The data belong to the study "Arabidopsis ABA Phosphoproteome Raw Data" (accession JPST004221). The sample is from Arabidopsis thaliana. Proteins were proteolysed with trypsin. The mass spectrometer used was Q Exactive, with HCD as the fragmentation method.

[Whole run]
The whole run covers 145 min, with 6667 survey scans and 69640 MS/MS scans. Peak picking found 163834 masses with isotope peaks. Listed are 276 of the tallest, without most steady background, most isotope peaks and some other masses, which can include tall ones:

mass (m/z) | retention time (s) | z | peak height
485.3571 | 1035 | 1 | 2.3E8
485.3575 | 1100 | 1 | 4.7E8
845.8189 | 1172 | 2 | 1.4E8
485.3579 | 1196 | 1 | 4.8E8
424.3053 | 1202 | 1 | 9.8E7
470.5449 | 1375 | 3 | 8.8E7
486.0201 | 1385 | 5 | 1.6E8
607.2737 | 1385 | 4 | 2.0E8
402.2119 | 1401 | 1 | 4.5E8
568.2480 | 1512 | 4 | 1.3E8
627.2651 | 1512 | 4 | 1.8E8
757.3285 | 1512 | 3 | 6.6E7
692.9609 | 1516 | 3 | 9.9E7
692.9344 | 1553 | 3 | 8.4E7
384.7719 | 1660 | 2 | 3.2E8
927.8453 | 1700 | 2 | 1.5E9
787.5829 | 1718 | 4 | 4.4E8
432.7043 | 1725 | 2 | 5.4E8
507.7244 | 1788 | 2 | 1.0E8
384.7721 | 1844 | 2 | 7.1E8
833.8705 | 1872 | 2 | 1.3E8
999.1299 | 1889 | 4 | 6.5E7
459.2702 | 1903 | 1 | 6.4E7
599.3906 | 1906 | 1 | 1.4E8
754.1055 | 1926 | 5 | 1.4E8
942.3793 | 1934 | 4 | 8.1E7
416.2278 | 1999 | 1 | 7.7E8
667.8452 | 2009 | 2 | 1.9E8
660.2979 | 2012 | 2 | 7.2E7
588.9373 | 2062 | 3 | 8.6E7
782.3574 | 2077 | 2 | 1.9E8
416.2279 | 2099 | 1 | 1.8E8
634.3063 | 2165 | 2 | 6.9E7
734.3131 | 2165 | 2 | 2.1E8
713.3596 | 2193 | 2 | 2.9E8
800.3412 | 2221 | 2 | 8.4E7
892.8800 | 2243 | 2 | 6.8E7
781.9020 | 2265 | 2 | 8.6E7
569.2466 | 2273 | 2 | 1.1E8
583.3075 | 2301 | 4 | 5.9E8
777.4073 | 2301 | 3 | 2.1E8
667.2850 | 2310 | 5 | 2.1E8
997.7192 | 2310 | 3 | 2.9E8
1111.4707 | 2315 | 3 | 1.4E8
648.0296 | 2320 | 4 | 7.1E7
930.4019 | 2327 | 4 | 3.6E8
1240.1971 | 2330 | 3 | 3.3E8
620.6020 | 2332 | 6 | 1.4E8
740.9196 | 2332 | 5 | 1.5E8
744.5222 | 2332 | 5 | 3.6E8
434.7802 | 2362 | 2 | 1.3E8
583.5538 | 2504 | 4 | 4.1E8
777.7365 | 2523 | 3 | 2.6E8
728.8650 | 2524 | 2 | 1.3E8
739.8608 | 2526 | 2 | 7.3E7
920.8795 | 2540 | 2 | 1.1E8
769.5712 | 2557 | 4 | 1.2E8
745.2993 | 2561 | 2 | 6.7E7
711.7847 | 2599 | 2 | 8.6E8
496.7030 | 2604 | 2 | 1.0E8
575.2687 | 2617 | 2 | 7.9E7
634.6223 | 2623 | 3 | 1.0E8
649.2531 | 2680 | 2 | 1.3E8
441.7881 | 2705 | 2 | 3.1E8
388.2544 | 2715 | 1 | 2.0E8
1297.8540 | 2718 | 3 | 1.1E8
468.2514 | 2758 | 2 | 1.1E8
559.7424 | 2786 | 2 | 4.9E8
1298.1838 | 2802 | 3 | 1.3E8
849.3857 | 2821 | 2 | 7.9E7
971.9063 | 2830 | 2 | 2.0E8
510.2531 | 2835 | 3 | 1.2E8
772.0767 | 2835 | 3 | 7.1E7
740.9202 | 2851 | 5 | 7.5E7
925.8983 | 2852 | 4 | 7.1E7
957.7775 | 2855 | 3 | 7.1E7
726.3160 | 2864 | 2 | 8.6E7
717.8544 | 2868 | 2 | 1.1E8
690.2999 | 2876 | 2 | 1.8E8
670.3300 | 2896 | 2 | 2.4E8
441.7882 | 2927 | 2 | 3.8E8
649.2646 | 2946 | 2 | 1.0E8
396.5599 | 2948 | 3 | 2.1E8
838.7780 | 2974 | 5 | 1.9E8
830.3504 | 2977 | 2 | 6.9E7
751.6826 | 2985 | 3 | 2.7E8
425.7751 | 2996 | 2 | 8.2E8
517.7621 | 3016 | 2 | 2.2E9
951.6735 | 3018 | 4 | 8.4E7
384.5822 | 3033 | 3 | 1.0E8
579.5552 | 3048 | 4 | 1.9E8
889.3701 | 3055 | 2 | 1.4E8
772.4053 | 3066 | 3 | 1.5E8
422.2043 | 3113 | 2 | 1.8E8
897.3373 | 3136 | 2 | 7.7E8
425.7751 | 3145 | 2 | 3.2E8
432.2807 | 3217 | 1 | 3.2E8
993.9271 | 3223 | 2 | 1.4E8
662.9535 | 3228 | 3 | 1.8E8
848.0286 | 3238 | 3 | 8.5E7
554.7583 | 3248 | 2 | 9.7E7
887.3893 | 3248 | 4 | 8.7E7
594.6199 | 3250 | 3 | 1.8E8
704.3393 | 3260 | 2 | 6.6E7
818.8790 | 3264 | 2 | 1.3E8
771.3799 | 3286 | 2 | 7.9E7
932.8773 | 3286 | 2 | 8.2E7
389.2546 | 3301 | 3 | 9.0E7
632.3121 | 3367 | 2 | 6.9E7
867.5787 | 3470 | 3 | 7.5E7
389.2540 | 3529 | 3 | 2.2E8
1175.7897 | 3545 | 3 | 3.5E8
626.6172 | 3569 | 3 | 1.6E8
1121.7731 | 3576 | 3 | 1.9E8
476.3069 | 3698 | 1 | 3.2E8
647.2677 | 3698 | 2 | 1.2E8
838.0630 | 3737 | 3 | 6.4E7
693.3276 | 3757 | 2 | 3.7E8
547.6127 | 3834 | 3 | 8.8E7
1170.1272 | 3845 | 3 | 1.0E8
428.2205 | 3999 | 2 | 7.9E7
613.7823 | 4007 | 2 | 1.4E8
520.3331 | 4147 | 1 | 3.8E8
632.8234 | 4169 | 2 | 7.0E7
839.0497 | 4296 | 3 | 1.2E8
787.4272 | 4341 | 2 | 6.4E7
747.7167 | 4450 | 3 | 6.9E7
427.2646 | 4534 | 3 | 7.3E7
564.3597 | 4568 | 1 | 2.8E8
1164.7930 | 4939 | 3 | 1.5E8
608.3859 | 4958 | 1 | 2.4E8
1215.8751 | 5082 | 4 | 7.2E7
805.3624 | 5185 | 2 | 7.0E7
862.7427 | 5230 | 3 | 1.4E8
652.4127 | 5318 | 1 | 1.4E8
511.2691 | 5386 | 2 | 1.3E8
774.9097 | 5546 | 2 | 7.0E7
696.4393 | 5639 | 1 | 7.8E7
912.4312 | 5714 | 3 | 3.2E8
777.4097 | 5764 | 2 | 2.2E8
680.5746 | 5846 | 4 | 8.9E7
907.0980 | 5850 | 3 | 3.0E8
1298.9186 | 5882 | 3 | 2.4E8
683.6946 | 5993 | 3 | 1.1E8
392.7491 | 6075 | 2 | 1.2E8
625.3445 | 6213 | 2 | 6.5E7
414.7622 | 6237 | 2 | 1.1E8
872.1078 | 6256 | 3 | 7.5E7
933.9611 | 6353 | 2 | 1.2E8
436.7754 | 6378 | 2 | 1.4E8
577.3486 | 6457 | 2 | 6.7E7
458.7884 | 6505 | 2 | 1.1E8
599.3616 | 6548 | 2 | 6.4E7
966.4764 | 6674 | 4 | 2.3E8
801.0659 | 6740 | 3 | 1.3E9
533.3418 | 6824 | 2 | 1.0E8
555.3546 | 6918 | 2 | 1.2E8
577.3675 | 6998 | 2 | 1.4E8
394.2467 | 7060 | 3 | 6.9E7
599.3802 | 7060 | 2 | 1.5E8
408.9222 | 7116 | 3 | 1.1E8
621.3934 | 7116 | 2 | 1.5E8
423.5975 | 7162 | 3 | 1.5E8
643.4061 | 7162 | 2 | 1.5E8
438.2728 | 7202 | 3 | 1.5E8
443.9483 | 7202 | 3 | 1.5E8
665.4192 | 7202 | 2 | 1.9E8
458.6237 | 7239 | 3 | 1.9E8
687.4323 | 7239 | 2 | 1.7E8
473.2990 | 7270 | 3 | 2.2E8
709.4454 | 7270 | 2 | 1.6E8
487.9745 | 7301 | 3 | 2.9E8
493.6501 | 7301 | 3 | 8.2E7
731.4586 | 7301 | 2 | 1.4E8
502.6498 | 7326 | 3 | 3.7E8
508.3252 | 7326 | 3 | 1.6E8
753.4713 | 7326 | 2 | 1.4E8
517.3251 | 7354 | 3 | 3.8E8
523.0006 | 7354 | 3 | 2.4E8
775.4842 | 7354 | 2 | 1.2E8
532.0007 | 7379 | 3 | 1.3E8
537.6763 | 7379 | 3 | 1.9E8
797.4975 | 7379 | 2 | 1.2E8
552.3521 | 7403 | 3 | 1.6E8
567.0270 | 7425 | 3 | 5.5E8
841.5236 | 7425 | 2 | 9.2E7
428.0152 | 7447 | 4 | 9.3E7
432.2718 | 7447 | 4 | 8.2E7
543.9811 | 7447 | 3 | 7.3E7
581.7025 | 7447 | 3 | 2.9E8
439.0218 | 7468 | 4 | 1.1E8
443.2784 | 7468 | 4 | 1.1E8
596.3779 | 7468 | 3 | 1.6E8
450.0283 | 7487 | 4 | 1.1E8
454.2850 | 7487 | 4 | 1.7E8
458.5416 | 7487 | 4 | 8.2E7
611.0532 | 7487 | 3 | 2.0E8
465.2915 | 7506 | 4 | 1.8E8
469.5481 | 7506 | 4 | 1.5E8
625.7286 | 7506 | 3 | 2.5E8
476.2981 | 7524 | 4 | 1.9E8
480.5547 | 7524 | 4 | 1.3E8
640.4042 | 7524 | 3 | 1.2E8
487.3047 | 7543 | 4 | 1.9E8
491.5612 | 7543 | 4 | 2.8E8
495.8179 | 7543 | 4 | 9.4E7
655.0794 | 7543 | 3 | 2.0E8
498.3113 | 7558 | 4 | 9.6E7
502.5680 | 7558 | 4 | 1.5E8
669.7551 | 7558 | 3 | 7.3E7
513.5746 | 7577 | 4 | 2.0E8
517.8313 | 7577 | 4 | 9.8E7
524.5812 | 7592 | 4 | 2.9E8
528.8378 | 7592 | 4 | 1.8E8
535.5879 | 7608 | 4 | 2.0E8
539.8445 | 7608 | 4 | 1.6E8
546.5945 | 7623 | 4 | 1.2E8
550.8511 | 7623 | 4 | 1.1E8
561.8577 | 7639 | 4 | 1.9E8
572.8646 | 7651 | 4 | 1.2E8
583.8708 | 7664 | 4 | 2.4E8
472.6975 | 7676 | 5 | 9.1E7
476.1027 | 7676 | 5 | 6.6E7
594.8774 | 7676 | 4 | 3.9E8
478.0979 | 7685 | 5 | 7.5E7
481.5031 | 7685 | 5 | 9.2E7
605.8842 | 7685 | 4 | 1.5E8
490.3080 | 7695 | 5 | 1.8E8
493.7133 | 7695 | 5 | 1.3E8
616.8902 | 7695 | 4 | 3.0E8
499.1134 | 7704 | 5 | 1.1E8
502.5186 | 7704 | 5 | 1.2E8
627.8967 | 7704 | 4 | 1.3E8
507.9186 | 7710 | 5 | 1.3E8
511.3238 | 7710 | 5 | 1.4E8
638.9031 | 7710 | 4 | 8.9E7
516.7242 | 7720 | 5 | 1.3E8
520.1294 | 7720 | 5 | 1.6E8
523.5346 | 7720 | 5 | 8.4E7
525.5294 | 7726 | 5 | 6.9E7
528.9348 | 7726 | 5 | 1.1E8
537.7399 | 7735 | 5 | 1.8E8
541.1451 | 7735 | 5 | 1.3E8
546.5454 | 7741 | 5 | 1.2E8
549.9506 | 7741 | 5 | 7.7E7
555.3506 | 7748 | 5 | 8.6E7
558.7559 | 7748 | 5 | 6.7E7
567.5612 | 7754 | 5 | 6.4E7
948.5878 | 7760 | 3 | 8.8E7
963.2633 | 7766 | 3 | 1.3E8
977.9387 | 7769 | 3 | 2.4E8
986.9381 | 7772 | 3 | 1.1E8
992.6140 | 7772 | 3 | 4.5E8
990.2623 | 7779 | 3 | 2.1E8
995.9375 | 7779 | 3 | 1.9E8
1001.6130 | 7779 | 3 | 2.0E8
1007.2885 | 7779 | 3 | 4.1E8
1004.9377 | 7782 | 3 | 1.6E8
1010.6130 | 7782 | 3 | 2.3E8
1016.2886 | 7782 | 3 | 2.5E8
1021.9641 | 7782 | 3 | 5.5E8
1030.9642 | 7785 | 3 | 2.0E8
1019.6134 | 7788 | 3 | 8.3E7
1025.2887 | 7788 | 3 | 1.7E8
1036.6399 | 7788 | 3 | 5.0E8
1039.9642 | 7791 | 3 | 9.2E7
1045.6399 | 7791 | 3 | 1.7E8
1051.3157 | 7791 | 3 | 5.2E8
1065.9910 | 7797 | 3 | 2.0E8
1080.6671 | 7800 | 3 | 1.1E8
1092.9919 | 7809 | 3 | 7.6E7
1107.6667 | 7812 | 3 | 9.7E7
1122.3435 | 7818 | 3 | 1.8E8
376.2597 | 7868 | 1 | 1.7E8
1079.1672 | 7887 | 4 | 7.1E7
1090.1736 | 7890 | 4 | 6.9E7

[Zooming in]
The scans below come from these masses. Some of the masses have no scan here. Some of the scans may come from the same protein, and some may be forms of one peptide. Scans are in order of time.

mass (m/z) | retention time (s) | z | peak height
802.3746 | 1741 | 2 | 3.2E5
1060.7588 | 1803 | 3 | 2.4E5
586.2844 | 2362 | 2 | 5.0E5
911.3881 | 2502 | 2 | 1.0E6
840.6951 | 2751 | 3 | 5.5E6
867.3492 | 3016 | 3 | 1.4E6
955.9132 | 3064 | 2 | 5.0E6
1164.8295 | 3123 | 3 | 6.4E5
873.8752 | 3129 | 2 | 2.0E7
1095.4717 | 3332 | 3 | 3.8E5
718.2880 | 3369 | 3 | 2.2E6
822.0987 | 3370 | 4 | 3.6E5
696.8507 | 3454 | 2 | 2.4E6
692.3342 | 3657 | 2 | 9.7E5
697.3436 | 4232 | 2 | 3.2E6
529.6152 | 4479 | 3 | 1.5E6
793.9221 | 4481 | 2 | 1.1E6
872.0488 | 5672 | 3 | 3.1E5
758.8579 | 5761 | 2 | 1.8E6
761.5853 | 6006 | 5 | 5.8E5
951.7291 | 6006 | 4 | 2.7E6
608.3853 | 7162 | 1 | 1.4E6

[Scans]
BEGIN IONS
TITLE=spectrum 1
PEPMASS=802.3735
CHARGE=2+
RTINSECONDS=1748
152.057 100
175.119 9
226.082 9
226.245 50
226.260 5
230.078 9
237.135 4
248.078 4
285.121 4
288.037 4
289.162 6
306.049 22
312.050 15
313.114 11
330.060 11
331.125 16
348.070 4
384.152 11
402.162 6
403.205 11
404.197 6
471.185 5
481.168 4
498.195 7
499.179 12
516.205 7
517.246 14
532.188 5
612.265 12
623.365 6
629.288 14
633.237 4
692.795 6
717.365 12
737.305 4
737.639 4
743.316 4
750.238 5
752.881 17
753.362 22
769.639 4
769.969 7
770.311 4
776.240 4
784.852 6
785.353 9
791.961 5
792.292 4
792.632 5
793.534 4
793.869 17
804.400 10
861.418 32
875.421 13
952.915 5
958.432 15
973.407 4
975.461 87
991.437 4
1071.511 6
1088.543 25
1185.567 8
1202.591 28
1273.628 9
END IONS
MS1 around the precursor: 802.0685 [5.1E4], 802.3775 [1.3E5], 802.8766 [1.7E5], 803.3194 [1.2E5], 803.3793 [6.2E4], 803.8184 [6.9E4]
ID: DNTANINGSSINNNR
Certainty: very high
Interpreted peaks:
ion	m/z
y9	975.461
y8	861.418
y11	1202.591
y10	1088.543
parent-NH3++	793.869
b3	331.125
y9-NH3	958.432
y4	517.246
b6	629.288
b5-NH3	499.179
y6	717.365
b6-NH3	612.265
y3	403.205
b3-H2O	313.114
b4-H2O	384.152
y7	804.400
b2	230.078
y12	1273.628
y1	175.119
y11-NH3	1185.567
b5	516.205
b5-H2O	498.195
y10-NH3	1071.511
b4	402.162
y2	289.162

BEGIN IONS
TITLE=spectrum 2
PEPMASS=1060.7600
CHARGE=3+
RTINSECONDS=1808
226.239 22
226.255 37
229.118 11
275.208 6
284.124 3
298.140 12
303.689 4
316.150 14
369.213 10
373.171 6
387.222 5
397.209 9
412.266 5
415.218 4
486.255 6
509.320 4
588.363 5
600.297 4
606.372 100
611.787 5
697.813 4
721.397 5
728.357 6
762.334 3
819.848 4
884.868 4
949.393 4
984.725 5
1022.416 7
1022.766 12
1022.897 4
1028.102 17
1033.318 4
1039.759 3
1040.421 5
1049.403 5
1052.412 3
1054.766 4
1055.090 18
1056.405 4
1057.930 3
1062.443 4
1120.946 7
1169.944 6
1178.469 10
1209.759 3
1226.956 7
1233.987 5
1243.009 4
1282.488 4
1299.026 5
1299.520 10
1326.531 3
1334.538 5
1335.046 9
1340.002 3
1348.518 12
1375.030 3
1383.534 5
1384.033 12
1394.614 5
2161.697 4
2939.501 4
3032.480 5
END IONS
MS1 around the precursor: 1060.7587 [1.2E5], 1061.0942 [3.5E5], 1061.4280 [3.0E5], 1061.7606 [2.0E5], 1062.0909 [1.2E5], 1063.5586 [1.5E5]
ID: LDSVANQNGS(ph)AM(ox)EEDEGDEEQDDPPHKK
Certainty: very high
Interpreted peaks:
ion	m/z
y5	606.372
parent-NH3+++	1055.090
parent-H3PO4+++	1028.102
b3	316.150
b3-H2O	298.140
y24++ isotope	1384.033
b2	229.118
y23-H3PO4++ isotope	1299.520
y24-H3PO4++ isotope	1335.046
b4-H2O	397.209
y17++	1022.416
y20-H3PO4++	1120.946
y21++	1226.956
y20++	1169.944
b7	728.357
DSVA internal	373.171
y2	275.208
b5	486.255
y26+++	984.725
y3	412.266
y6	721.397
a4	387.222
y24-H3PO4++	1334.538
y23-H3PO4++	1299.026
y12	1394.614
y24++	1383.534
b10-NH3	1049.403
y10++	611.787
b6	600.297
b4	415.218
y4	509.320
y12++	697.813
y14++	819.848
y5++	303.689
y13++	762.334
y18++	1057.930

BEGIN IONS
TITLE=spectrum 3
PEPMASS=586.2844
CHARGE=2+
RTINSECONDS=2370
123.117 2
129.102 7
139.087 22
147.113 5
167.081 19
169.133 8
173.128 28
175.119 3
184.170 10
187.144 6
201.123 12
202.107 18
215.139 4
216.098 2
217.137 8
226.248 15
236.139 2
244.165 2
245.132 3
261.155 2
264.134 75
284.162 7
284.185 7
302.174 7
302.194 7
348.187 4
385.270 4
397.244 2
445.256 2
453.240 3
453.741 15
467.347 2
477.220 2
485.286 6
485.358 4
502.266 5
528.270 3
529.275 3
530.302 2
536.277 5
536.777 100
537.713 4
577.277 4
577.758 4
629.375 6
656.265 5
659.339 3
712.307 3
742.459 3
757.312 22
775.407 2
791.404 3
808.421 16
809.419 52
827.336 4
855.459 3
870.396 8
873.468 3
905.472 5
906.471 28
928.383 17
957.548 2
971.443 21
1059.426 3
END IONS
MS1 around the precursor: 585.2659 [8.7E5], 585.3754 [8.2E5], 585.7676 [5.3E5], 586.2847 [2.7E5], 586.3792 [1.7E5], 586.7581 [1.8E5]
ID: SITITASSS(ph)PK
Certainty: low
Lower-ranked matches: SITITASS(ph)SPK [very low]; SITITAS(ph)SSPK [very low]
Interpreted peaks, assuming the first:
ion	m/z
a2	173.128
y7	757.312
y9	971.443
b2	201.123
y8	870.396
y1-H2O	129.102
b3	302.174
b3-H2O	284.162
y1	147.113
y6	656.265
parent-H2O++	577.277
y9-H3PO4	873.468
y7-H3PO4	659.339
y9-H2O++	477.220
y2	244.165
b4-H2O	397.244

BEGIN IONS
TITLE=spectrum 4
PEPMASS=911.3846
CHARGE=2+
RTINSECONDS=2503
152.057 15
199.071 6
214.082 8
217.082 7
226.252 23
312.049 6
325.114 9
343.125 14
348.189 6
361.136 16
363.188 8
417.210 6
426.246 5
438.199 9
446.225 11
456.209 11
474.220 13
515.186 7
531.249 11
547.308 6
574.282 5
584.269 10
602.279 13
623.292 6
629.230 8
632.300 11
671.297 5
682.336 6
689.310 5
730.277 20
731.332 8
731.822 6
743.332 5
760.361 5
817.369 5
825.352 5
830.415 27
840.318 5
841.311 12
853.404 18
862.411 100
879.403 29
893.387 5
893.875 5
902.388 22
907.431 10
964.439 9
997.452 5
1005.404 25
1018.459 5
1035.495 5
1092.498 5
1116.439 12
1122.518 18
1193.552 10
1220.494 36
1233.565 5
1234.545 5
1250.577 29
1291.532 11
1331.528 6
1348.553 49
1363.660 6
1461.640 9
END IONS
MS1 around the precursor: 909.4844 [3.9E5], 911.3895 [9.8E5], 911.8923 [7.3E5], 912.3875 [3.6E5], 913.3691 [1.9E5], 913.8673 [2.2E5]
ID: GSSELGASQFQTNS(ph)SNK
Certainty: high
Lower-ranked matches: GSSELGASQFQTNSS(ph)NK [very low]
Interpreted peaks, assuming the first:
ion	m/z
y12	1348.553
y10	1220.494
y12-H3PO4	1250.577
y8	1005.404
parent-H2O++	902.388
y6	730.277
y10-H3PO4	1122.518
b4	361.136
b4-H2O	343.125
b7	602.279
b5	474.220
y7-NH3	841.311
y9-NH3	1116.439
y11	1291.532
b5-H2O	456.209
y6-H3PO4	632.300
a5	446.225
b12	1193.552
y8-H3PO4	907.431
b7-H2O	584.269
y13	1461.640
b10	964.439
b3-H2O	214.082
y5	629.230
SE internal	217.082
y4	515.186
y4-H3PO4	417.210
SE-H2O internal	199.071
y13-H3PO4++	682.336
y12-NH3	1331.528
y13-H3PO4	1363.660
y3	348.189
a7	574.282
y7-H3PO4	760.361
b8-H2O	671.297
b9	817.369
b8	689.310
b11	1092.498
y9-H3PO4	1035.495
y7-H2O	840.318

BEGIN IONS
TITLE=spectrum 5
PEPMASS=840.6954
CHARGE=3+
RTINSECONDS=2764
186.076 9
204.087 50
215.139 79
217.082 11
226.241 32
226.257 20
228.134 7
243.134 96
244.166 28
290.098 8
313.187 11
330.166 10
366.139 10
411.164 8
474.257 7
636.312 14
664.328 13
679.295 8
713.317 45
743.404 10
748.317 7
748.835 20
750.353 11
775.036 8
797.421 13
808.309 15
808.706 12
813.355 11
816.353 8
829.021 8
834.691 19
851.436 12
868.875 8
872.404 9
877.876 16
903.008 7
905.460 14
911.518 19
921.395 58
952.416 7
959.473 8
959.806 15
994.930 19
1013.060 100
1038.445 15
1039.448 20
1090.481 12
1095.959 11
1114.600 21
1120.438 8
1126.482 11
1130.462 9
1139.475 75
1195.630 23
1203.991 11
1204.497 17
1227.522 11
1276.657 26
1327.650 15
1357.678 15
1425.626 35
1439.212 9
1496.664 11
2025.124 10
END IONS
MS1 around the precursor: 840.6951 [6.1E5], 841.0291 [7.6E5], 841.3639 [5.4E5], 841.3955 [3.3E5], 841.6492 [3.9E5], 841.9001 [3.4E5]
ID: IESDSFSEEAPTTSSSDNPKS(ph)PK
Certainty: very high
Interpreted peaks:
ion	m/z
b2	243.134
a2	215.139
y21++	1139.475
y17++	921.395
y13++	713.317
y13	1425.626
y2	244.166
y14++	748.835
y9	1039.448
y18++	994.930
parent-H2O+++	834.691
y22++ isotope	1204.497
y16++	877.876
y19++	1038.445
y13-H3PO4	1327.650
y5	636.312
y13-H3PO4++	664.328
y21-H3PO4++	1090.481
ES internal	217.082
y15++	813.355
y20++	1095.959
y3-H3PO4	313.187
y10	1126.482
y14	1496.664
y22++	1203.991
y6	750.353
y11	1227.522
b3	330.166
y17-H3PO4++	872.404
b6	679.295
y3	411.164
SDS internal	290.098
y16-H2O++	868.875
b7-H2O	748.317
y8	952.416

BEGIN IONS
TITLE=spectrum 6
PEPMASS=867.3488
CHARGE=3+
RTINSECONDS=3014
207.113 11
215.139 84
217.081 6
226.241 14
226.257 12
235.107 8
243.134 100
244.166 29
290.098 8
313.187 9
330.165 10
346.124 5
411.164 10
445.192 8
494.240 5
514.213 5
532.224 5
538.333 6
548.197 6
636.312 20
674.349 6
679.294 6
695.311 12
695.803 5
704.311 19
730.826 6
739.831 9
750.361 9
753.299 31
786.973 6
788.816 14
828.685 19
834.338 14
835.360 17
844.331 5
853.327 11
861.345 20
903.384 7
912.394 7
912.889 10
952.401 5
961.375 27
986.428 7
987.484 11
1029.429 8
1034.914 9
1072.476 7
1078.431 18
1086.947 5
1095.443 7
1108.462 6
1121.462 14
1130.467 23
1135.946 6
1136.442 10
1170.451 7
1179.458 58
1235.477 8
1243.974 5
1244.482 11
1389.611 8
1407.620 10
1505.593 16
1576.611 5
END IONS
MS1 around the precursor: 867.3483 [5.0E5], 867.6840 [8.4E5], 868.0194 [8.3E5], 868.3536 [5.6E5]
ID: IESDSFSEEAPTTS(ph)SSDNPKS(ph)PK
Certainty: low
Lower-ranked matches: IESDSFSEEAPTTSS(ph)SDNPKS(ph)PK [very low]; IESDSFSEEAPTTSSS(ph)DNPKS(ph)PK [very low]; IESDSFSEEAPTT(ph)SSSDNPKS(ph)PK [very low]
Interpreted peaks, assuming the first:
ion	m/z
b2	243.134
a2	215.139
y21++	1179.458
y13++	753.299
y2	244.166
y17++	961.375
y21-H3PO4++	1130.467
y5	636.312
parent-H2O+++	861.345
y13-H3PO4++	704.311
y19++	1078.431
y13	1505.593
y14++	788.816
SF-CO internal	207.113
y22++ isotope	1244.482
y15++	853.327
y20++ isotope	1136.442
b3	330.165
y17-H3PO4++ isotope	912.889
y13-H3PO4	1407.620
y3	411.164
y3-H3PO4	313.187
y6	750.361
y18++	1034.914
y14-H3PO4++	739.831
SF internal	235.107
y22-NH3++	1235.477
SDS internal	290.098
b4	445.192
y19-H3PO4++	1029.429
y17-H3PO4++	912.394
y21-H2O++	1170.451
b10	1095.443
y20++	1135.946
ES internal	217.081
y10-H3PO4	1108.462
b6	679.294
y5-H3PO4	538.333
b5-H2O	514.213
y8	952.401
SEE internal	346.124
y22++	1243.974
y15-H2O++	844.331
b5	532.224
y14	1576.611

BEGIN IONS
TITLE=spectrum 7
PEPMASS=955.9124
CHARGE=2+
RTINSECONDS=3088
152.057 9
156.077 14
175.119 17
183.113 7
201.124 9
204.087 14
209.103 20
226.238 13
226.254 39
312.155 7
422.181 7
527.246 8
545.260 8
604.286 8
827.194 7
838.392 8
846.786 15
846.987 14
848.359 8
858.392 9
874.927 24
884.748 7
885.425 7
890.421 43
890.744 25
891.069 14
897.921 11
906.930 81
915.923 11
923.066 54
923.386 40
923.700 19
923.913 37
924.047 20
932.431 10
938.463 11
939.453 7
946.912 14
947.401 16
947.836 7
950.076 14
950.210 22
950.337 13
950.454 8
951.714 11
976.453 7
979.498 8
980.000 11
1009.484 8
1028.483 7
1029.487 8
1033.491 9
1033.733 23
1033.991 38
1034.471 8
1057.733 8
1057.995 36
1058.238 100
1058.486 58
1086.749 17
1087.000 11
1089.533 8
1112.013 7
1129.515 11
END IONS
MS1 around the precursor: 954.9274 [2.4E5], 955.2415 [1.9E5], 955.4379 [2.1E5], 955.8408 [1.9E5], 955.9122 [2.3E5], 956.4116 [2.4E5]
ID: KGSGLS(ph)GDQYAVM(ox)VSC(cam)R
Certainty: moderate
Lower-ranked matches: KGS(ph)GLSGDQYAVM(ox)VSC(cam)R [very low]
Interpreted peaks, assuming the first:
ion	m/z
parent-H3PO4++	906.930
parent-CH4SO++	923.913
y1	175.119
parent-NH3++	947.401
parent-H2O++	946.912
y9	1129.515
y7	838.392
y5-CH4SO	604.286
y3	422.181

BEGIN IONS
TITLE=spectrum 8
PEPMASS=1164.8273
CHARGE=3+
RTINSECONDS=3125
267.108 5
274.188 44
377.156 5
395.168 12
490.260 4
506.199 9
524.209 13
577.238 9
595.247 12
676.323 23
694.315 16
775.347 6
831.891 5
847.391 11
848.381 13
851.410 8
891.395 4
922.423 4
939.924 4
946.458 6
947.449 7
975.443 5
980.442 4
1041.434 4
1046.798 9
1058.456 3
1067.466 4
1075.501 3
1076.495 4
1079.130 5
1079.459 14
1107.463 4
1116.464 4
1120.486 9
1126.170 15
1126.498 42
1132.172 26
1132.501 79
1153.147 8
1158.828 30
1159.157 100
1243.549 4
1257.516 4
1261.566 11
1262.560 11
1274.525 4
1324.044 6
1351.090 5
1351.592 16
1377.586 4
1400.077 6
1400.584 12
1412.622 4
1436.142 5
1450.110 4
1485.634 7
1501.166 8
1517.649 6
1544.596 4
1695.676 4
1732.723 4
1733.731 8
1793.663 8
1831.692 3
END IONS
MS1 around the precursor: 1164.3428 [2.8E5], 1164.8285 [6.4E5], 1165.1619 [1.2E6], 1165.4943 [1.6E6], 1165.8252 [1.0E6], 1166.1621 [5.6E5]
ID: EQHEAVSQATTTEHLSEAS(ph)DGEEVGNGETDVR
Certainty: very high
Interpreted peaks:
ion	m/z
parent-NH3+++	1159.157
parent-H3PO4+++ isotope	1132.501
y2	274.188
parent-H2O+++	1158.828
parent-H3PO4+++	1132.172
y6	676.323
b6	694.315
y30+++ isotope	1079.459
b4	524.209
b3	395.168
b5	595.247
y26++ isotope	1400.584
y12 isotope	1262.560
y12	1261.566
y8	847.391
b4-H2O	506.199
b5-H2O	577.238
y17-H3PO4 isotope	1733.731
b14++	775.347
y9	946.458
y26++	1400.077
b15++	831.891
b18++	975.443
b3-H2O	377.156
y28-H3PO4++	1436.142
y30+++	1079.130
y26-H3PO4++	1351.090
HE internal	267.108
y4	490.260
y17-H3PO4	1732.723
b20-H2O++	1107.463
b17++	939.924
b20-H3PO4++	1067.466
b20++	1116.464
b9	980.442
b8-H2O	891.395
y12-H2O	1243.549
b13	1412.622
y10	1075.501

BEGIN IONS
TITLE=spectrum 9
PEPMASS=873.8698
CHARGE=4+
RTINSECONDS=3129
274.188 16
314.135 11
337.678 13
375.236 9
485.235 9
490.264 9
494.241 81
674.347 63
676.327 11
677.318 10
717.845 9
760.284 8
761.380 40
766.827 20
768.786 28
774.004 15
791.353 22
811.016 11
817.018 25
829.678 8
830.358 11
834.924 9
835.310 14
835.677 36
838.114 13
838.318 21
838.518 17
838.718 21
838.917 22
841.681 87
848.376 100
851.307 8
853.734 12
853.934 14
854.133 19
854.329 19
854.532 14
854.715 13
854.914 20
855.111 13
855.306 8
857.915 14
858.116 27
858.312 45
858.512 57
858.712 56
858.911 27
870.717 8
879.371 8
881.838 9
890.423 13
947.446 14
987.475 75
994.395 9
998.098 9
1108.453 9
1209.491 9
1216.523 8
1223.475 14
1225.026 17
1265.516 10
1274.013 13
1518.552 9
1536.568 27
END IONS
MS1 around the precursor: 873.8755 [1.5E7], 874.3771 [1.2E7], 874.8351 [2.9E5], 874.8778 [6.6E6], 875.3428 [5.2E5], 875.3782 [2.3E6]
ID: EQHEAVS(ph)QATTTEHLSEASDGEEVGNGETDVR
Certainty: low
Interpreted peaks:
ion	m/z
b23-H3PO4++	1225.026
y2	274.188
b23++	1274.013
y6	676.327
y8-NH3	830.358
b22++	1209.491
y4	490.264

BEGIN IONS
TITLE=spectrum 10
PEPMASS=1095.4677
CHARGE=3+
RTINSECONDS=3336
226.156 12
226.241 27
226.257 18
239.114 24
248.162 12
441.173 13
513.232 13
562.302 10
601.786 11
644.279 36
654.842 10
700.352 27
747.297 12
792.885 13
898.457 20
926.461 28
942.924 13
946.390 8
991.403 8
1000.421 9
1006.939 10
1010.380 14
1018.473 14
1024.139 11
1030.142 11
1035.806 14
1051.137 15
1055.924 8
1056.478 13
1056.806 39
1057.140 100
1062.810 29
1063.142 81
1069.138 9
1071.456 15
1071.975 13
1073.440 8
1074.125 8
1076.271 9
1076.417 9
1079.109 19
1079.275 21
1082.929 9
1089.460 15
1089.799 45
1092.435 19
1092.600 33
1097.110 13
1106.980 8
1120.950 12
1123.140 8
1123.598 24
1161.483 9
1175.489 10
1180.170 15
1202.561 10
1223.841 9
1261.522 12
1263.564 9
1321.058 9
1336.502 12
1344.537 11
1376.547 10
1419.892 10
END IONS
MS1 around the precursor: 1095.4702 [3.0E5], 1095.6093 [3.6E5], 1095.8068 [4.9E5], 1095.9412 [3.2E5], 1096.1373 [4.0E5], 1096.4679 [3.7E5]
ID: HTSNGFPSSS(ph)PSS(ph)PAVM(ox)EGQPKPTPPEETK
Certainty: very low
Lower-ranked matches: HTSNGFPSS(ph)S(ph)PSSPAVM(ox)EGQPKPTPPEETK [very low]; HTSNGFPS(ph)SS(ph)PSSPAVM(ox)EGQPKPTPPEETK [very low]; HTSNGFPS(ph)SSPSS(ph)PAVM(ox)EGQPKPTPPEETK [very low]
Interpreted peaks, assuming the first:
ion	m/z
parent-H3PO4+++ isotope	1063.142
parent-NH3+++	1089.799
b6	644.279
parent-H3PO4+++	1062.810
y17++	926.461
y6	700.352
b2	239.114
y10	1123.598
y8	898.457
parent-H2O+++	1089.460
y14++	792.885
y2	248.162
y12++	654.842
y10++	562.302
y24++	1321.058

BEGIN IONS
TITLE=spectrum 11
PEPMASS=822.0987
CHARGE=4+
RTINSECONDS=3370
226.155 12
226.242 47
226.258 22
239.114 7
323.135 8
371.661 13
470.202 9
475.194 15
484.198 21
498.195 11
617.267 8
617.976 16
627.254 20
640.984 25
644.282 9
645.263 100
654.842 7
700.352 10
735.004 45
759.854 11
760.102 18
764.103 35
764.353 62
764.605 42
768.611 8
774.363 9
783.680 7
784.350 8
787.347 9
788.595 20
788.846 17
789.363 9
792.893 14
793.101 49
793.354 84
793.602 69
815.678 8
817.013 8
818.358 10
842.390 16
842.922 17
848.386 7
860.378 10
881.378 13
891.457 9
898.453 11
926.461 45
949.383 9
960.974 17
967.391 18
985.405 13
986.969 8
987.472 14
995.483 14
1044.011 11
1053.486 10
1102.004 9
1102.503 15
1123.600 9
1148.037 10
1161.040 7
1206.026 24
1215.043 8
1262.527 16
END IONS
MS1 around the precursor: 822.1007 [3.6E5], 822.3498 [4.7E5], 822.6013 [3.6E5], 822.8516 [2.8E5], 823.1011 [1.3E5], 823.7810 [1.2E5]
ID: HTSN(deam)GFPS(ph)SSPS(ph)SPAVM(ox)EGQPKPTPPEETK
Certainty: moderate
Interpreted peaks:
ion	m/z
b6	645.263
y17++	926.461
y20+++	735.004
b6-H2O	627.254
y18-H2O++	960.974
y17+++	617.976
y20++ isotope	1102.503
b10-H3PO4	985.405
b7++	371.661
y8	898.453
b5	498.195
y19++	1053.486
y6	700.352
y20++	1102.004
y10	1123.600
a5	470.202
b6++	323.135
a6	617.267
y12++	654.842
b2	239.114

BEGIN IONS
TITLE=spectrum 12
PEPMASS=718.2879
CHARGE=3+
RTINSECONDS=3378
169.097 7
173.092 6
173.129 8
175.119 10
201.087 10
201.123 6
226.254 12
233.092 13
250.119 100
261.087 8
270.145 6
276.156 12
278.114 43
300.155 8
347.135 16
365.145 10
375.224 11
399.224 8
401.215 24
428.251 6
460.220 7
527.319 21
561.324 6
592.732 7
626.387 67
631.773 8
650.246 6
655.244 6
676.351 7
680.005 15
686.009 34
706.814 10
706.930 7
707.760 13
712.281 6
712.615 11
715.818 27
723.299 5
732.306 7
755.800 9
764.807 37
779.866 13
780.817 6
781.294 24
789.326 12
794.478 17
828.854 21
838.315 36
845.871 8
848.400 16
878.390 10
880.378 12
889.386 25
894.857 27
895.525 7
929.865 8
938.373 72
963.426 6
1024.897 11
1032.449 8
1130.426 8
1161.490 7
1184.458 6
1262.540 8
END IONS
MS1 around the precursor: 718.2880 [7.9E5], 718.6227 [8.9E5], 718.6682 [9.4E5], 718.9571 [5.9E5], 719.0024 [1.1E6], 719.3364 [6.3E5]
ID: NYSLNFDDGGDGKDSS(ph)PER
Certainty: moderate
Lower-ranked matches: NYSLNFDDGGDGKDS(ph)SPER [very low]
Interpreted peaks, assuming the first:
ion	m/z
a2	250.119
y17++	938.373
b2	278.114
y15++	838.315
y16++	894.857
y17-H3PO4++	889.386
y14++	781.294
y3	401.215
b3-H2O	347.135
y13++	707.760
y15-H3PO4++	789.326
parent-NH3+++	712.615
y1	175.119
b3	365.145
y17-NH3++	929.865
y16-H3PO4++	845.871
SL-CO internal	173.129
b2-NH3	261.087
b4-H2O	460.220
y11++	592.732
y14-H3PO4++	732.306
parent-H2O+++	712.281
y5	655.244
SL internal	201.123
y12++	650.246
y11	1184.458

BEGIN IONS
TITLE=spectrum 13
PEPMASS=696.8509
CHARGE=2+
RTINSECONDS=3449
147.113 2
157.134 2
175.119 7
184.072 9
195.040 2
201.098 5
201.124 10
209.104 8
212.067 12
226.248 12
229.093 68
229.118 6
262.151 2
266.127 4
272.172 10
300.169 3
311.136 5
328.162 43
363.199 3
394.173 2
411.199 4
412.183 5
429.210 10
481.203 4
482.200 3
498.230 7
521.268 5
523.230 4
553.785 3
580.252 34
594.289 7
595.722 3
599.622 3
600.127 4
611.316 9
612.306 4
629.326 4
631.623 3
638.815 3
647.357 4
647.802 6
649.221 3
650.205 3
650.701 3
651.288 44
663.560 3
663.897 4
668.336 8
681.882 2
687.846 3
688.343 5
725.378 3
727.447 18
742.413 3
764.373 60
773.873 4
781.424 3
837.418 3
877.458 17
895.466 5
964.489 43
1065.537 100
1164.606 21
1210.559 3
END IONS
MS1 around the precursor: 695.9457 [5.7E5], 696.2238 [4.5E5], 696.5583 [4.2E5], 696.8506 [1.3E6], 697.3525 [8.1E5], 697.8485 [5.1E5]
ID: NNVTSIIAGC(cam)TSR
Certainty: very high
Interpreted peaks:
ion	m/z
y10	1065.537
b2	229.093
y7	764.373
y6	651.288
y9	964.489
b3	328.162
y5	580.252
y11	1164.606
y8	877.458
b2-NH3	212.067
b4	429.210
VT internal	201.124
b6-H2O	611.316
y1	175.119
b5-H2O	498.230
b4-NH3	412.183
b3-NH3	311.136
a2	201.098
b4-H2O	411.199
b6	629.326
y4	523.230
b7	742.413
a3	300.169
b7-NH3	725.378
y3	363.199
parent-H2O++	687.846
y2	262.151

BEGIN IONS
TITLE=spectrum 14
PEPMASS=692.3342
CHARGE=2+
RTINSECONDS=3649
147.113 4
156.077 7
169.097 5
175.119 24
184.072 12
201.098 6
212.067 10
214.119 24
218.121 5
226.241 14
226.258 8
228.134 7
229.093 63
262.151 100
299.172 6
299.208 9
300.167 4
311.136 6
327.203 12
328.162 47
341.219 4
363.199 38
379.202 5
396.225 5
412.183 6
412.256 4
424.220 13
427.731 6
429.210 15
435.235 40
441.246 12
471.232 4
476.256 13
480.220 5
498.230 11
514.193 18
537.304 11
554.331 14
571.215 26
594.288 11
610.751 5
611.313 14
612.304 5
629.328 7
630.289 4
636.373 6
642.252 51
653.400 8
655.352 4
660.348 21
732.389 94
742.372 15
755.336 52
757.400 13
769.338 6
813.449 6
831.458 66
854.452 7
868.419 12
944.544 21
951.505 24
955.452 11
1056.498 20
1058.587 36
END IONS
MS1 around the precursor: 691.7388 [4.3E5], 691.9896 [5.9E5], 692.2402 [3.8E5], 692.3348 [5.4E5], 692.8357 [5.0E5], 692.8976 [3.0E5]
Against scan 13, the neutral mass is about 9.03 Da lighter. Recurring here: scan 13's b2, b3, b4, b6, y1, y2 and y3. Shifted by that mass: scan 13's y4 to 514.193, y5 to 571.215, y6 to 642.252, y7 to 755.336, y8 to 868.419.
ID: NNVTSIIAGC(triox)TSR
Certainty: high
Interpreted peaks:
ion	m/z
y2	262.151
b2	229.093
y7	755.336
y6	642.252
b3	328.162
y3	363.199
y5	571.215
NV internal	214.119
y1	175.119
y10	1056.498
y4	514.193
b4	429.210
b6-H2O	611.313
y8	868.419
b5-H2O	498.230
y9	955.452
b2-NH3	212.067
b6	629.328
b4-NH3	412.183
a2	201.098
b3-NH3	311.136
b8	813.449
b6-NH3	612.304
a3	300.167

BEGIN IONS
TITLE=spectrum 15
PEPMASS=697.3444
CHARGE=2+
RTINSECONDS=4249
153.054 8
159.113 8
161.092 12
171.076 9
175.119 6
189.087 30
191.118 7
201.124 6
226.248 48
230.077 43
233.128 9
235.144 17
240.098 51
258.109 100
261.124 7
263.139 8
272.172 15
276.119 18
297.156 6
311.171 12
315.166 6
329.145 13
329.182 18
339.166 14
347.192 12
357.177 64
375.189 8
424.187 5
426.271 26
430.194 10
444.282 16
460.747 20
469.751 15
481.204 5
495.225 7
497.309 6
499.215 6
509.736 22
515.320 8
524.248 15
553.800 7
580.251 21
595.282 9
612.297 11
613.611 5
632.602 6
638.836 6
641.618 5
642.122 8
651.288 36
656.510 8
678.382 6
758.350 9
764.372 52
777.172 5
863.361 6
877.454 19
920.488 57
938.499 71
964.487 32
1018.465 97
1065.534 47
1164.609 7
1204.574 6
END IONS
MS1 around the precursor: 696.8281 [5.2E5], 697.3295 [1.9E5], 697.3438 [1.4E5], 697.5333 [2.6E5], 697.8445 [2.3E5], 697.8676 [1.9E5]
Compared with scan 13, this peptide measures about 0.99 Da heavier. The peaks in common include that scan's y1, y5, y6, y7, y8, y9, y10 and y11. Moved by the same mass: that scan's b2 to 230.077, b3 to 329.145, b4 to 430.194.
ID: NN(deam)VTSIIAGC(cam)TSR
Certainty: low
Lower-ranked matches: N(deam)NVTSIIAGC(cam)TSR [low]
Interpreted peaks, assuming the first:
ion	m/z
y7	764.372
y10	1065.534
b2	230.077
y6	651.288
y9	964.487
y5	580.251
y8	877.454
b3	329.145
b6-H2O	612.297
b4	430.194
y11	1164.609
y1	175.119
b5-H2O	499.215

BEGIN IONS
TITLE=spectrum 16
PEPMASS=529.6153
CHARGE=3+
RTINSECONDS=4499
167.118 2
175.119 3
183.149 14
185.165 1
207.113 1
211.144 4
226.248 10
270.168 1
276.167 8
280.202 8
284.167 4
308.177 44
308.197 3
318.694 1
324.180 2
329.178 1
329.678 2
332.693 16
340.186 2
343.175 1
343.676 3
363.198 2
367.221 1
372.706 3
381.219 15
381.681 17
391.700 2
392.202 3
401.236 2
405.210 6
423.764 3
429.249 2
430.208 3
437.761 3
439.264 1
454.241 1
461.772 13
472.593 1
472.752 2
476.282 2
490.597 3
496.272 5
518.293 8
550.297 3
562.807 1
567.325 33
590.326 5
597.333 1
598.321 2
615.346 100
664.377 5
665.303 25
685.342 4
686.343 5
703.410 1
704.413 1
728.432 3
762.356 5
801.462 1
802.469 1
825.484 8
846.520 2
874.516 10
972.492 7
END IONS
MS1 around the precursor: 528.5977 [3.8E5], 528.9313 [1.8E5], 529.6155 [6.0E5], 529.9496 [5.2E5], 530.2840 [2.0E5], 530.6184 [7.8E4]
ID: KQQS(ph)LPPIPLETR
Certainty: very high
Interpreted peaks:
ion	m/z
y5	615.346
y5++	308.177
b5-H3PO4	567.325
b5	665.303
b6++	381.681
b6-H3PO4++	332.693
b7-H3PO4++	381.219
LP-CO internal	183.149
y8++	461.772
b8-H3PO4	874.516
y7	825.484
y2	276.167
y4	518.293
b8	972.492
y3	405.210
b6	762.356
b6-H3PO4	664.377
b5-H3PO4++	284.167
LP internal	211.144
y1	175.119
b7++	430.208
y6	728.432
LPP internal	308.197
b8-H3PO4++	437.761
y5-NH3	598.321
PLE internal	340.186
b4-H3PO4	454.241
y5-H2O	597.333

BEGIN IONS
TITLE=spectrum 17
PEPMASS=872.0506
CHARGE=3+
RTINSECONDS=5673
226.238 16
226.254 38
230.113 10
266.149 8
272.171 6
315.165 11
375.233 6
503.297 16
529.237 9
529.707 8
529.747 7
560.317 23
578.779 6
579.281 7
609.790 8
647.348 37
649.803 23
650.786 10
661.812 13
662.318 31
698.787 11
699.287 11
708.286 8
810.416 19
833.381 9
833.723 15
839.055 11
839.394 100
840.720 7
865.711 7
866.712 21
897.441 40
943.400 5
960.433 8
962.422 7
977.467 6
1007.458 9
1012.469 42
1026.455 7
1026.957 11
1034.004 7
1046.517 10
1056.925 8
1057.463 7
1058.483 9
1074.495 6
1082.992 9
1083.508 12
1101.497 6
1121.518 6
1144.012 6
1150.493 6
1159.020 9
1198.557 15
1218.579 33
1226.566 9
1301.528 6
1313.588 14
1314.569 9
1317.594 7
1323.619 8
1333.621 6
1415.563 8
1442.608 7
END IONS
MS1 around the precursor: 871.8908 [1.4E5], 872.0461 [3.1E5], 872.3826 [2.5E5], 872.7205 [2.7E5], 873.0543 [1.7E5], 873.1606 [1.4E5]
ID: TQS(ph)SKPSFDIEDWDSYSGQTVR as its M+1 isotope
Certainty: low
Lower-ranked matches: TQSS(ph)KPSFDIEDWDSYSGQTVR as its M+1 isotope [very low]; TQSSKPS(ph)FDIEDWDSYSGQTVR as its M+1 isotope [very low]; T(ph)QSSKPSFDIEDWDSYSGQTVR as its M+1 isotope [very low]
Interpreted peaks, assuming the first:
ion	m/z
parent-H3PO4+++ isotope	839.394
y9	1012.469
y8	897.441
y6	647.348
y5	560.317
y7	810.416
y4	503.297
y10	1198.557
y11	1313.588
parent-H3PO4+++	839.055
b12-H2O++	699.287
b11++	650.786
b2	230.113
b12	1415.563
b9++	529.707
b12++	708.286
b9-H3PO4	960.433
y12	1442.608
b12-H3PO4	1317.594
parent-H2O+++	865.711
y3	375.233
b8	943.400

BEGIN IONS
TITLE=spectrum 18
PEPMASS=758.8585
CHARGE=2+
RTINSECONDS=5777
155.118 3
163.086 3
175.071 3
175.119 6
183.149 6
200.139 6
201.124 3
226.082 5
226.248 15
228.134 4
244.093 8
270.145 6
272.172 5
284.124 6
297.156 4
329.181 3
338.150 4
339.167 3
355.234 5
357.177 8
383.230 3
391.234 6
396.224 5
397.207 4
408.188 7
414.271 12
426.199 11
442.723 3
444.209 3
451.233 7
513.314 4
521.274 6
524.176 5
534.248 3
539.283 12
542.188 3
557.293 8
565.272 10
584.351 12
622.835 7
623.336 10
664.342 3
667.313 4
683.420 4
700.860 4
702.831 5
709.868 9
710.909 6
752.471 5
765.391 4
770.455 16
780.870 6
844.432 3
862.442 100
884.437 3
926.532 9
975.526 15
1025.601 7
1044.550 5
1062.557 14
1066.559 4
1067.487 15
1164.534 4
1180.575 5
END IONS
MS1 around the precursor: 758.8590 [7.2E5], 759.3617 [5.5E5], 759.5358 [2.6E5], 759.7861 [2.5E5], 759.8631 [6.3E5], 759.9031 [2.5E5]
ID: SSS(ph)LSLPTVNFER
Certainty: high
Interpreted peaks:
ion	m/z
y7	862.442
y8	975.526
y9	1062.557
y4	565.272
y11-H3PO4++ isotope	623.336
parent-H3PO4++	709.868
b3-H3PO4	244.093
b6-H3PO4	557.293
b4-H3PO4	357.177
y11-H3PO4++	622.835
y3	451.233
y1	175.119
y9-H2O	1044.550
b5-H2O	524.176
y6	765.391
b2	175.071
y5	664.342
LS internal	201.124
b5	542.188
y7-H2O	844.432
b5-H3PO4	444.209

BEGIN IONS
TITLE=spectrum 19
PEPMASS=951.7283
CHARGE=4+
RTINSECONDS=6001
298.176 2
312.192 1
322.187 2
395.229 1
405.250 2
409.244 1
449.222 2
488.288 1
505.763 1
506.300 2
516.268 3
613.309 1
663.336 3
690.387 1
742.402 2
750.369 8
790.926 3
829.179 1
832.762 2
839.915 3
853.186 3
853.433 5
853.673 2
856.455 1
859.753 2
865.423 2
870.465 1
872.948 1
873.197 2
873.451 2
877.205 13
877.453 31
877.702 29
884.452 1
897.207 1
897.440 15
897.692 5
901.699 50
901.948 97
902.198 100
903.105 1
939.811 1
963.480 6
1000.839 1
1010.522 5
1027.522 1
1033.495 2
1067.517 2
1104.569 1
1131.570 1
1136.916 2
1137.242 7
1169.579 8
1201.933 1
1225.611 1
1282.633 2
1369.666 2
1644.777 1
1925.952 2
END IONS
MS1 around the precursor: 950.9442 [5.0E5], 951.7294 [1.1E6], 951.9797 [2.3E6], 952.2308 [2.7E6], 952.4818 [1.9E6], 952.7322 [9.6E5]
ID: SLPPPIT(ph)PSPSISSTAHKPAISSTSGSQLFSFGHFR
Certainty: very low
Lower-ranked matches: SLPPPITPS(ph)PSISSTAHKPAISSTSGSQLFSFGHFR [very low]; SLPPPITPSPSIS(ph)STAHKPAISSTSGSQLFSFGHFR [very low]; SLPPPITPSPS(ph)ISSTAHKPAISSTSGSQLFSFGHFR [very low]
Interpreted peaks, assuming the first:
ion	m/z
y34++++ 2nd isotope	902.198
y34++++ isotope	901.948
y34++++	901.699
y7	897.440
y6	750.369
y33+++	1169.579
y18++	963.480
y8	1010.522
y5	663.336
y4	516.268
b10	1067.517
b3	298.176
b8-H2O	865.423
y2	322.187
y11	1282.633
y7++	449.222
y18	1925.952
y12	1369.666
y8++	505.763
y10	1225.611
b4	395.229
y19++	1027.522
y10++	613.309
y34+++	1201.933
y21++	1131.570
y15	1644.777

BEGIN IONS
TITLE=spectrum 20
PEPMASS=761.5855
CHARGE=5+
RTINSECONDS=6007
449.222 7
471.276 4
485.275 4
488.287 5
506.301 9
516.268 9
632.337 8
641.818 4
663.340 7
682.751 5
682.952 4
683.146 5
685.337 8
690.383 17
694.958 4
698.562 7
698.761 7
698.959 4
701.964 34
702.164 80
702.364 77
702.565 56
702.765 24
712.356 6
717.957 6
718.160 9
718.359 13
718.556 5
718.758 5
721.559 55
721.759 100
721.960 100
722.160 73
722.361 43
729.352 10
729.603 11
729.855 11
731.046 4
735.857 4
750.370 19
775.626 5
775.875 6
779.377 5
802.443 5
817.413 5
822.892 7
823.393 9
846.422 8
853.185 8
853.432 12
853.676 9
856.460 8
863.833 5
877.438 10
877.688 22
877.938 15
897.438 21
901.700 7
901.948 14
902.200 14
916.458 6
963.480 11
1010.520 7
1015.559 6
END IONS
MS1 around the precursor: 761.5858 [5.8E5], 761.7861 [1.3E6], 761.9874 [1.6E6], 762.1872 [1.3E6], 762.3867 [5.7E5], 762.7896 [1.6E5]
ID: SLPPPITPS(ph)PSISSTAHKPAISSTSGSQLFSFGHFR
Certainty: low
Lower-ranked matches: SLPPPIT(ph)PSPSISSTAHKPAISSTSGSQLFSFGHFR [very low]; SLPPPITPSPS(ph)ISSTAHKPAISSTSGSQLFSFGHFR [very low]
Interpreted peaks, assuming the first:
ion	m/z
y34^5 isotope	721.759
y34^5 2nd isotope	721.960
y34^5 3rd isotope	722.160
y34^5	721.559
y7	897.438
y6	750.370
y18++	963.480
y4	516.268
y15++ isotope	823.393
y24+++	846.422
y12++	685.337
y5	663.340
y7++	449.222
y15++	822.892
y8	1010.520
y23+++	817.413
y14++	779.377
y13++	735.857
y20+++	731.046
y11++	641.818

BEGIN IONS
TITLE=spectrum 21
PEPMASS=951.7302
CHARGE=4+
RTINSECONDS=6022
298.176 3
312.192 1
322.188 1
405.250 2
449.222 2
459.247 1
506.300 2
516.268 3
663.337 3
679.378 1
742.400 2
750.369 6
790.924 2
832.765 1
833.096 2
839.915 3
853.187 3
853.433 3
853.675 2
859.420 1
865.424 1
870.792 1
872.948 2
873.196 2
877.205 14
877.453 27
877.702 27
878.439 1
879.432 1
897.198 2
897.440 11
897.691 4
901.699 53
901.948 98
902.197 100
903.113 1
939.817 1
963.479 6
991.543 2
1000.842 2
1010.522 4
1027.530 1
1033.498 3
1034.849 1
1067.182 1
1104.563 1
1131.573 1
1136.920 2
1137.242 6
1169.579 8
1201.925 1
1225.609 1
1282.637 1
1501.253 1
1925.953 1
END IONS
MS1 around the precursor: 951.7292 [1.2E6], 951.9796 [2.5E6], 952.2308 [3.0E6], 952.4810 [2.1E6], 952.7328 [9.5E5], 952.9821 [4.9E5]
ID: SLPPPITPS(ph)PSISSTAHKPAISSTSGSQLFSFGHFR
Certainty: very low
Lower-ranked matches: SLPPPIT(ph)PSPSISSTAHKPAISSTSGSQLFSFGHFR [very low]; SLPPPITPSPSIS(ph)STAHKPAISSTSGSQLFSFGHFR [very low]; SLPPPITPSPS(ph)ISSTAHKPAISSTSGSQLFSFGHFR [very low]
Interpreted peaks, assuming the first:
ion	m/z
y34++++ 2nd isotope	902.197
y34++++ isotope	901.948
y34++++	901.699
y7	897.440
y33+++	1169.579
y6	750.369
y18++	963.479
y8	1010.522
y4	516.268
y5	663.337
b3	298.176
y29+++	1033.498
y7++	449.222
y30+++	1067.182
y11	1282.637
y34+++	1201.925
y16++	879.432
y10	1225.609
y2	322.188
y21++	1131.573
y18	1925.953
y19++	1027.530
y3	459.247

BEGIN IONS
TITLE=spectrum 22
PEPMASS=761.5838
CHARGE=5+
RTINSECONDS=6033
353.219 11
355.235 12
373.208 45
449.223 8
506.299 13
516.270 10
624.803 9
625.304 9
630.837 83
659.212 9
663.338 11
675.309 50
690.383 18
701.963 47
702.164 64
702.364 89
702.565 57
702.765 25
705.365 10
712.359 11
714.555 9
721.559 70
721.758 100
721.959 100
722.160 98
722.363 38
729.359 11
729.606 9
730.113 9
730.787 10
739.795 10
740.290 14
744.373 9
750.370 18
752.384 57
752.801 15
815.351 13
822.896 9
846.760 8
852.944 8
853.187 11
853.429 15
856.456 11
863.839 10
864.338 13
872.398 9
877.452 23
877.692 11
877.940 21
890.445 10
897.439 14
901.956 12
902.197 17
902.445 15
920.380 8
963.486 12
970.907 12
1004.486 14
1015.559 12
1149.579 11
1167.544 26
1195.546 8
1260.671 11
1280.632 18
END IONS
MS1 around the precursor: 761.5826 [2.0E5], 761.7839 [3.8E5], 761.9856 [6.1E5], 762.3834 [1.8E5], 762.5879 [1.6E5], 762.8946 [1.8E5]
ID: SLPPPITPS(ph)PSISSTAHKPAISSTSGSQLFSFGHFR
Certainty: very low
Lower-ranked matches: SLPPPIT(ph)PSPSISSTAHKPAISSTSGSQLFSFGHFR [very low]
Interpreted peaks, assuming the first:
ion	m/z
y34^5 2nd isotope	721.959
y34^5 isotope	721.758
y34^5 3rd isotope	722.160
y34^5	721.559
y6	750.370
y7	897.439
y18++	963.486
y5	663.338
y4	516.270
y15++	822.896
y7++	449.223

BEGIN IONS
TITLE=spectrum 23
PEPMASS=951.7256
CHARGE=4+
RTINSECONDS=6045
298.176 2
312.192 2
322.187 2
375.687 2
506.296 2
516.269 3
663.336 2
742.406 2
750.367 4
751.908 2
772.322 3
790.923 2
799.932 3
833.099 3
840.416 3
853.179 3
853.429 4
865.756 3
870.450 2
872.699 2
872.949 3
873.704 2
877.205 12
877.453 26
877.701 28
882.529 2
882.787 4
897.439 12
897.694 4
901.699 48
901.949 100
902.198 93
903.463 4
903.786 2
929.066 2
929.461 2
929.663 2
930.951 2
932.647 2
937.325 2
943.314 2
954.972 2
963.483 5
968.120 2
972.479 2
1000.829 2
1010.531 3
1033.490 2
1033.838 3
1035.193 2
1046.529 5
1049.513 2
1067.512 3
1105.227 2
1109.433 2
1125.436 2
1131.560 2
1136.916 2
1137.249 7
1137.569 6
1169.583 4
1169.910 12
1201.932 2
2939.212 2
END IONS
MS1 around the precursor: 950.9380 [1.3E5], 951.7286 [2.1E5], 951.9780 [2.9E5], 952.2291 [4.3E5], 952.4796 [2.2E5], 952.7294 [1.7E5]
ID: SLPPPITPS(ph)PSISSTAHKPAISSTSGSQLFSFGHFR
Certainty: very low
Lower-ranked matches: SLPPPIT(ph)PSPSISSTAHKPAISSTSGSQLFSFGHFR [very low]; SLPPPITPSPS(ph)ISSTAHKPAISSTSGSQLFSFGHFR [very low]; SLPPPITPSPSIS(ph)STAHKPAISSTSGSQLFSFGHFR [very low]
Interpreted peaks, assuming the first:
ion	m/z
y34++++ isotope	901.949
y34++++ 2nd isotope	902.198
y34++++	901.699
y33+++ isotope	1169.910
y7	897.439
y18++	963.483
y33+++	1169.583
y6	750.367
y8	1010.531
b10	1067.512
y4	516.269
y34+++	1201.932
y2	322.187
y5	663.336
b18-H2O++	930.951
y29+++	1033.490
y18-NH3++	954.972
y21++	1131.560
b3	298.176
b10-H2O	1049.513
y6++	375.687

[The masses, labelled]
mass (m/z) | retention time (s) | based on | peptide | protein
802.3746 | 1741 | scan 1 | DNTANINGSSINNNR | WRKY4
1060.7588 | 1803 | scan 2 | LDSVANQNGS(ph)AM(ox)EEDEGDEEQDDPPHKK | TRO
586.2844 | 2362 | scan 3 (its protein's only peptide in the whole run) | SITITASSS(ph)PK (site uncertain) | CYCD6-1 (rests on one peptide)
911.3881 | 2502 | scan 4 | GSSELGASQFQTNS(ph)SNK (site uncertain) | WRKY4
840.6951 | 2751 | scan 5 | IESDSFSEEAPTTSSSDNPKS(ph)PK | TRO
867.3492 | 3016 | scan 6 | IESDSFSEEAPTTS(ph)SSDNPKS(ph)PK (site uncertain) | TRO
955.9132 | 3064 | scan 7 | KGSGLS(ph)GDQYAVM(ox)VSC(cam)R (site uncertain) | Uncharacterized protein (A0A5S9XD64)
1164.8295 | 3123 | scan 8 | EQHEAVSQATTTEHLSEAS(ph)DGEEVGNGETDVR | WRKY4
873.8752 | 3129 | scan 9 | EQHEAVS(ph)QATTTEHLSEASDGEEVGNGETDVR (only a guess) | WRKY4, if the peptide is right
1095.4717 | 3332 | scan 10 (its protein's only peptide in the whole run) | HTSNGFPSSS(ph)PSS(ph)PAVM(ox)EGQPKPTPPEETK (only a guess) | Protein KAKU4 (A0A178UT58), if the peptide is right (rests on one peptide)
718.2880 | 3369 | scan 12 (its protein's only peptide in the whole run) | NYSLNFDDGGDGKDSS(ph)PER (site uncertain) | Stress induced protein (Q8GYN8) (rests on one peptide)
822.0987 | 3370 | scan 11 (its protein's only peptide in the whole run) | HTSN(deam)GFPS(ph)SSPS(ph)SPAVM(ox)EGQPKPTPPEETK (uncertain) | Protein KAKU4 (A0A178UT58), if the peptide is right (rests on one peptide)
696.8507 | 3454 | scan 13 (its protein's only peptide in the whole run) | NNVTSIIAGC(cam)TSR | CLPP4 (rests on one peptide)
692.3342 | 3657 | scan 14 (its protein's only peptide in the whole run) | NNVTSIIAGC(triox)TSR | CLPP4 (rests on one peptide)
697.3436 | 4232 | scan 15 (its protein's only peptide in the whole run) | NN(deam)VTSIIAGC(cam)TSR (site uncertain) | CLPP4 (rests on one peptide)
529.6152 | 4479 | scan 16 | KQQS(ph)LPPIPLETR | Uncharacterized protein (A0A5S9XD64)
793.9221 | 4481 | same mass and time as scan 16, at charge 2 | KQQS(ph)LPPIPLETR | Uncharacterized protein (A0A5S9XD64)
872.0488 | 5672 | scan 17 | TQS(ph)SKPSFDIEDWDSYSGQTVR as its M+1 isotope (site uncertain) | Uncharacterized protein (A0A5S9XD64)
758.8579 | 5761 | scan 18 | SSS(ph)LSLPTVNFER | Uncharacterized protein (A0A5S9XD64)
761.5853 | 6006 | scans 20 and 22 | SLPPPITPS(ph)PSISSTAHKPAISSTSGSQLFSFGHFR (only a guess) | Uncharacterized protein (A0A5S9XD64), if the peptide is right
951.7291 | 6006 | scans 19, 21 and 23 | SLPPPIT(ph)PSPSISSTAHKPAISSTSGSQLFSFGHFR (site uncertain) | Uncharacterized protein (A0A5S9XD64)
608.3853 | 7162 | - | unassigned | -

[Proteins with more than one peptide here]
- Scans 1, 4 and 8: 3 peptides of Probable WRKY transcription factor 4 (WRKY4, Q9XI90). These scans cover residues 296-327 and 331-362 of its 514 residues. Scan 9 may belong here too.
- Scans 2, 5 and 6: 2 peptides of Protein TRAUCO (TRO, Q9C8J7). These scans cover residues 124-174 of its 509 residues.
- Scans 7, 16, 17, 18, 19 and 21: 5 peptides of Uncharacterized protein (C24_LOCUS13025, A0A5S9XD64). These scans cover residues 364-399, 419-440, 591-620 and 734-746 of its 838 residues. Scans 20, 22 and 23 may belong here too.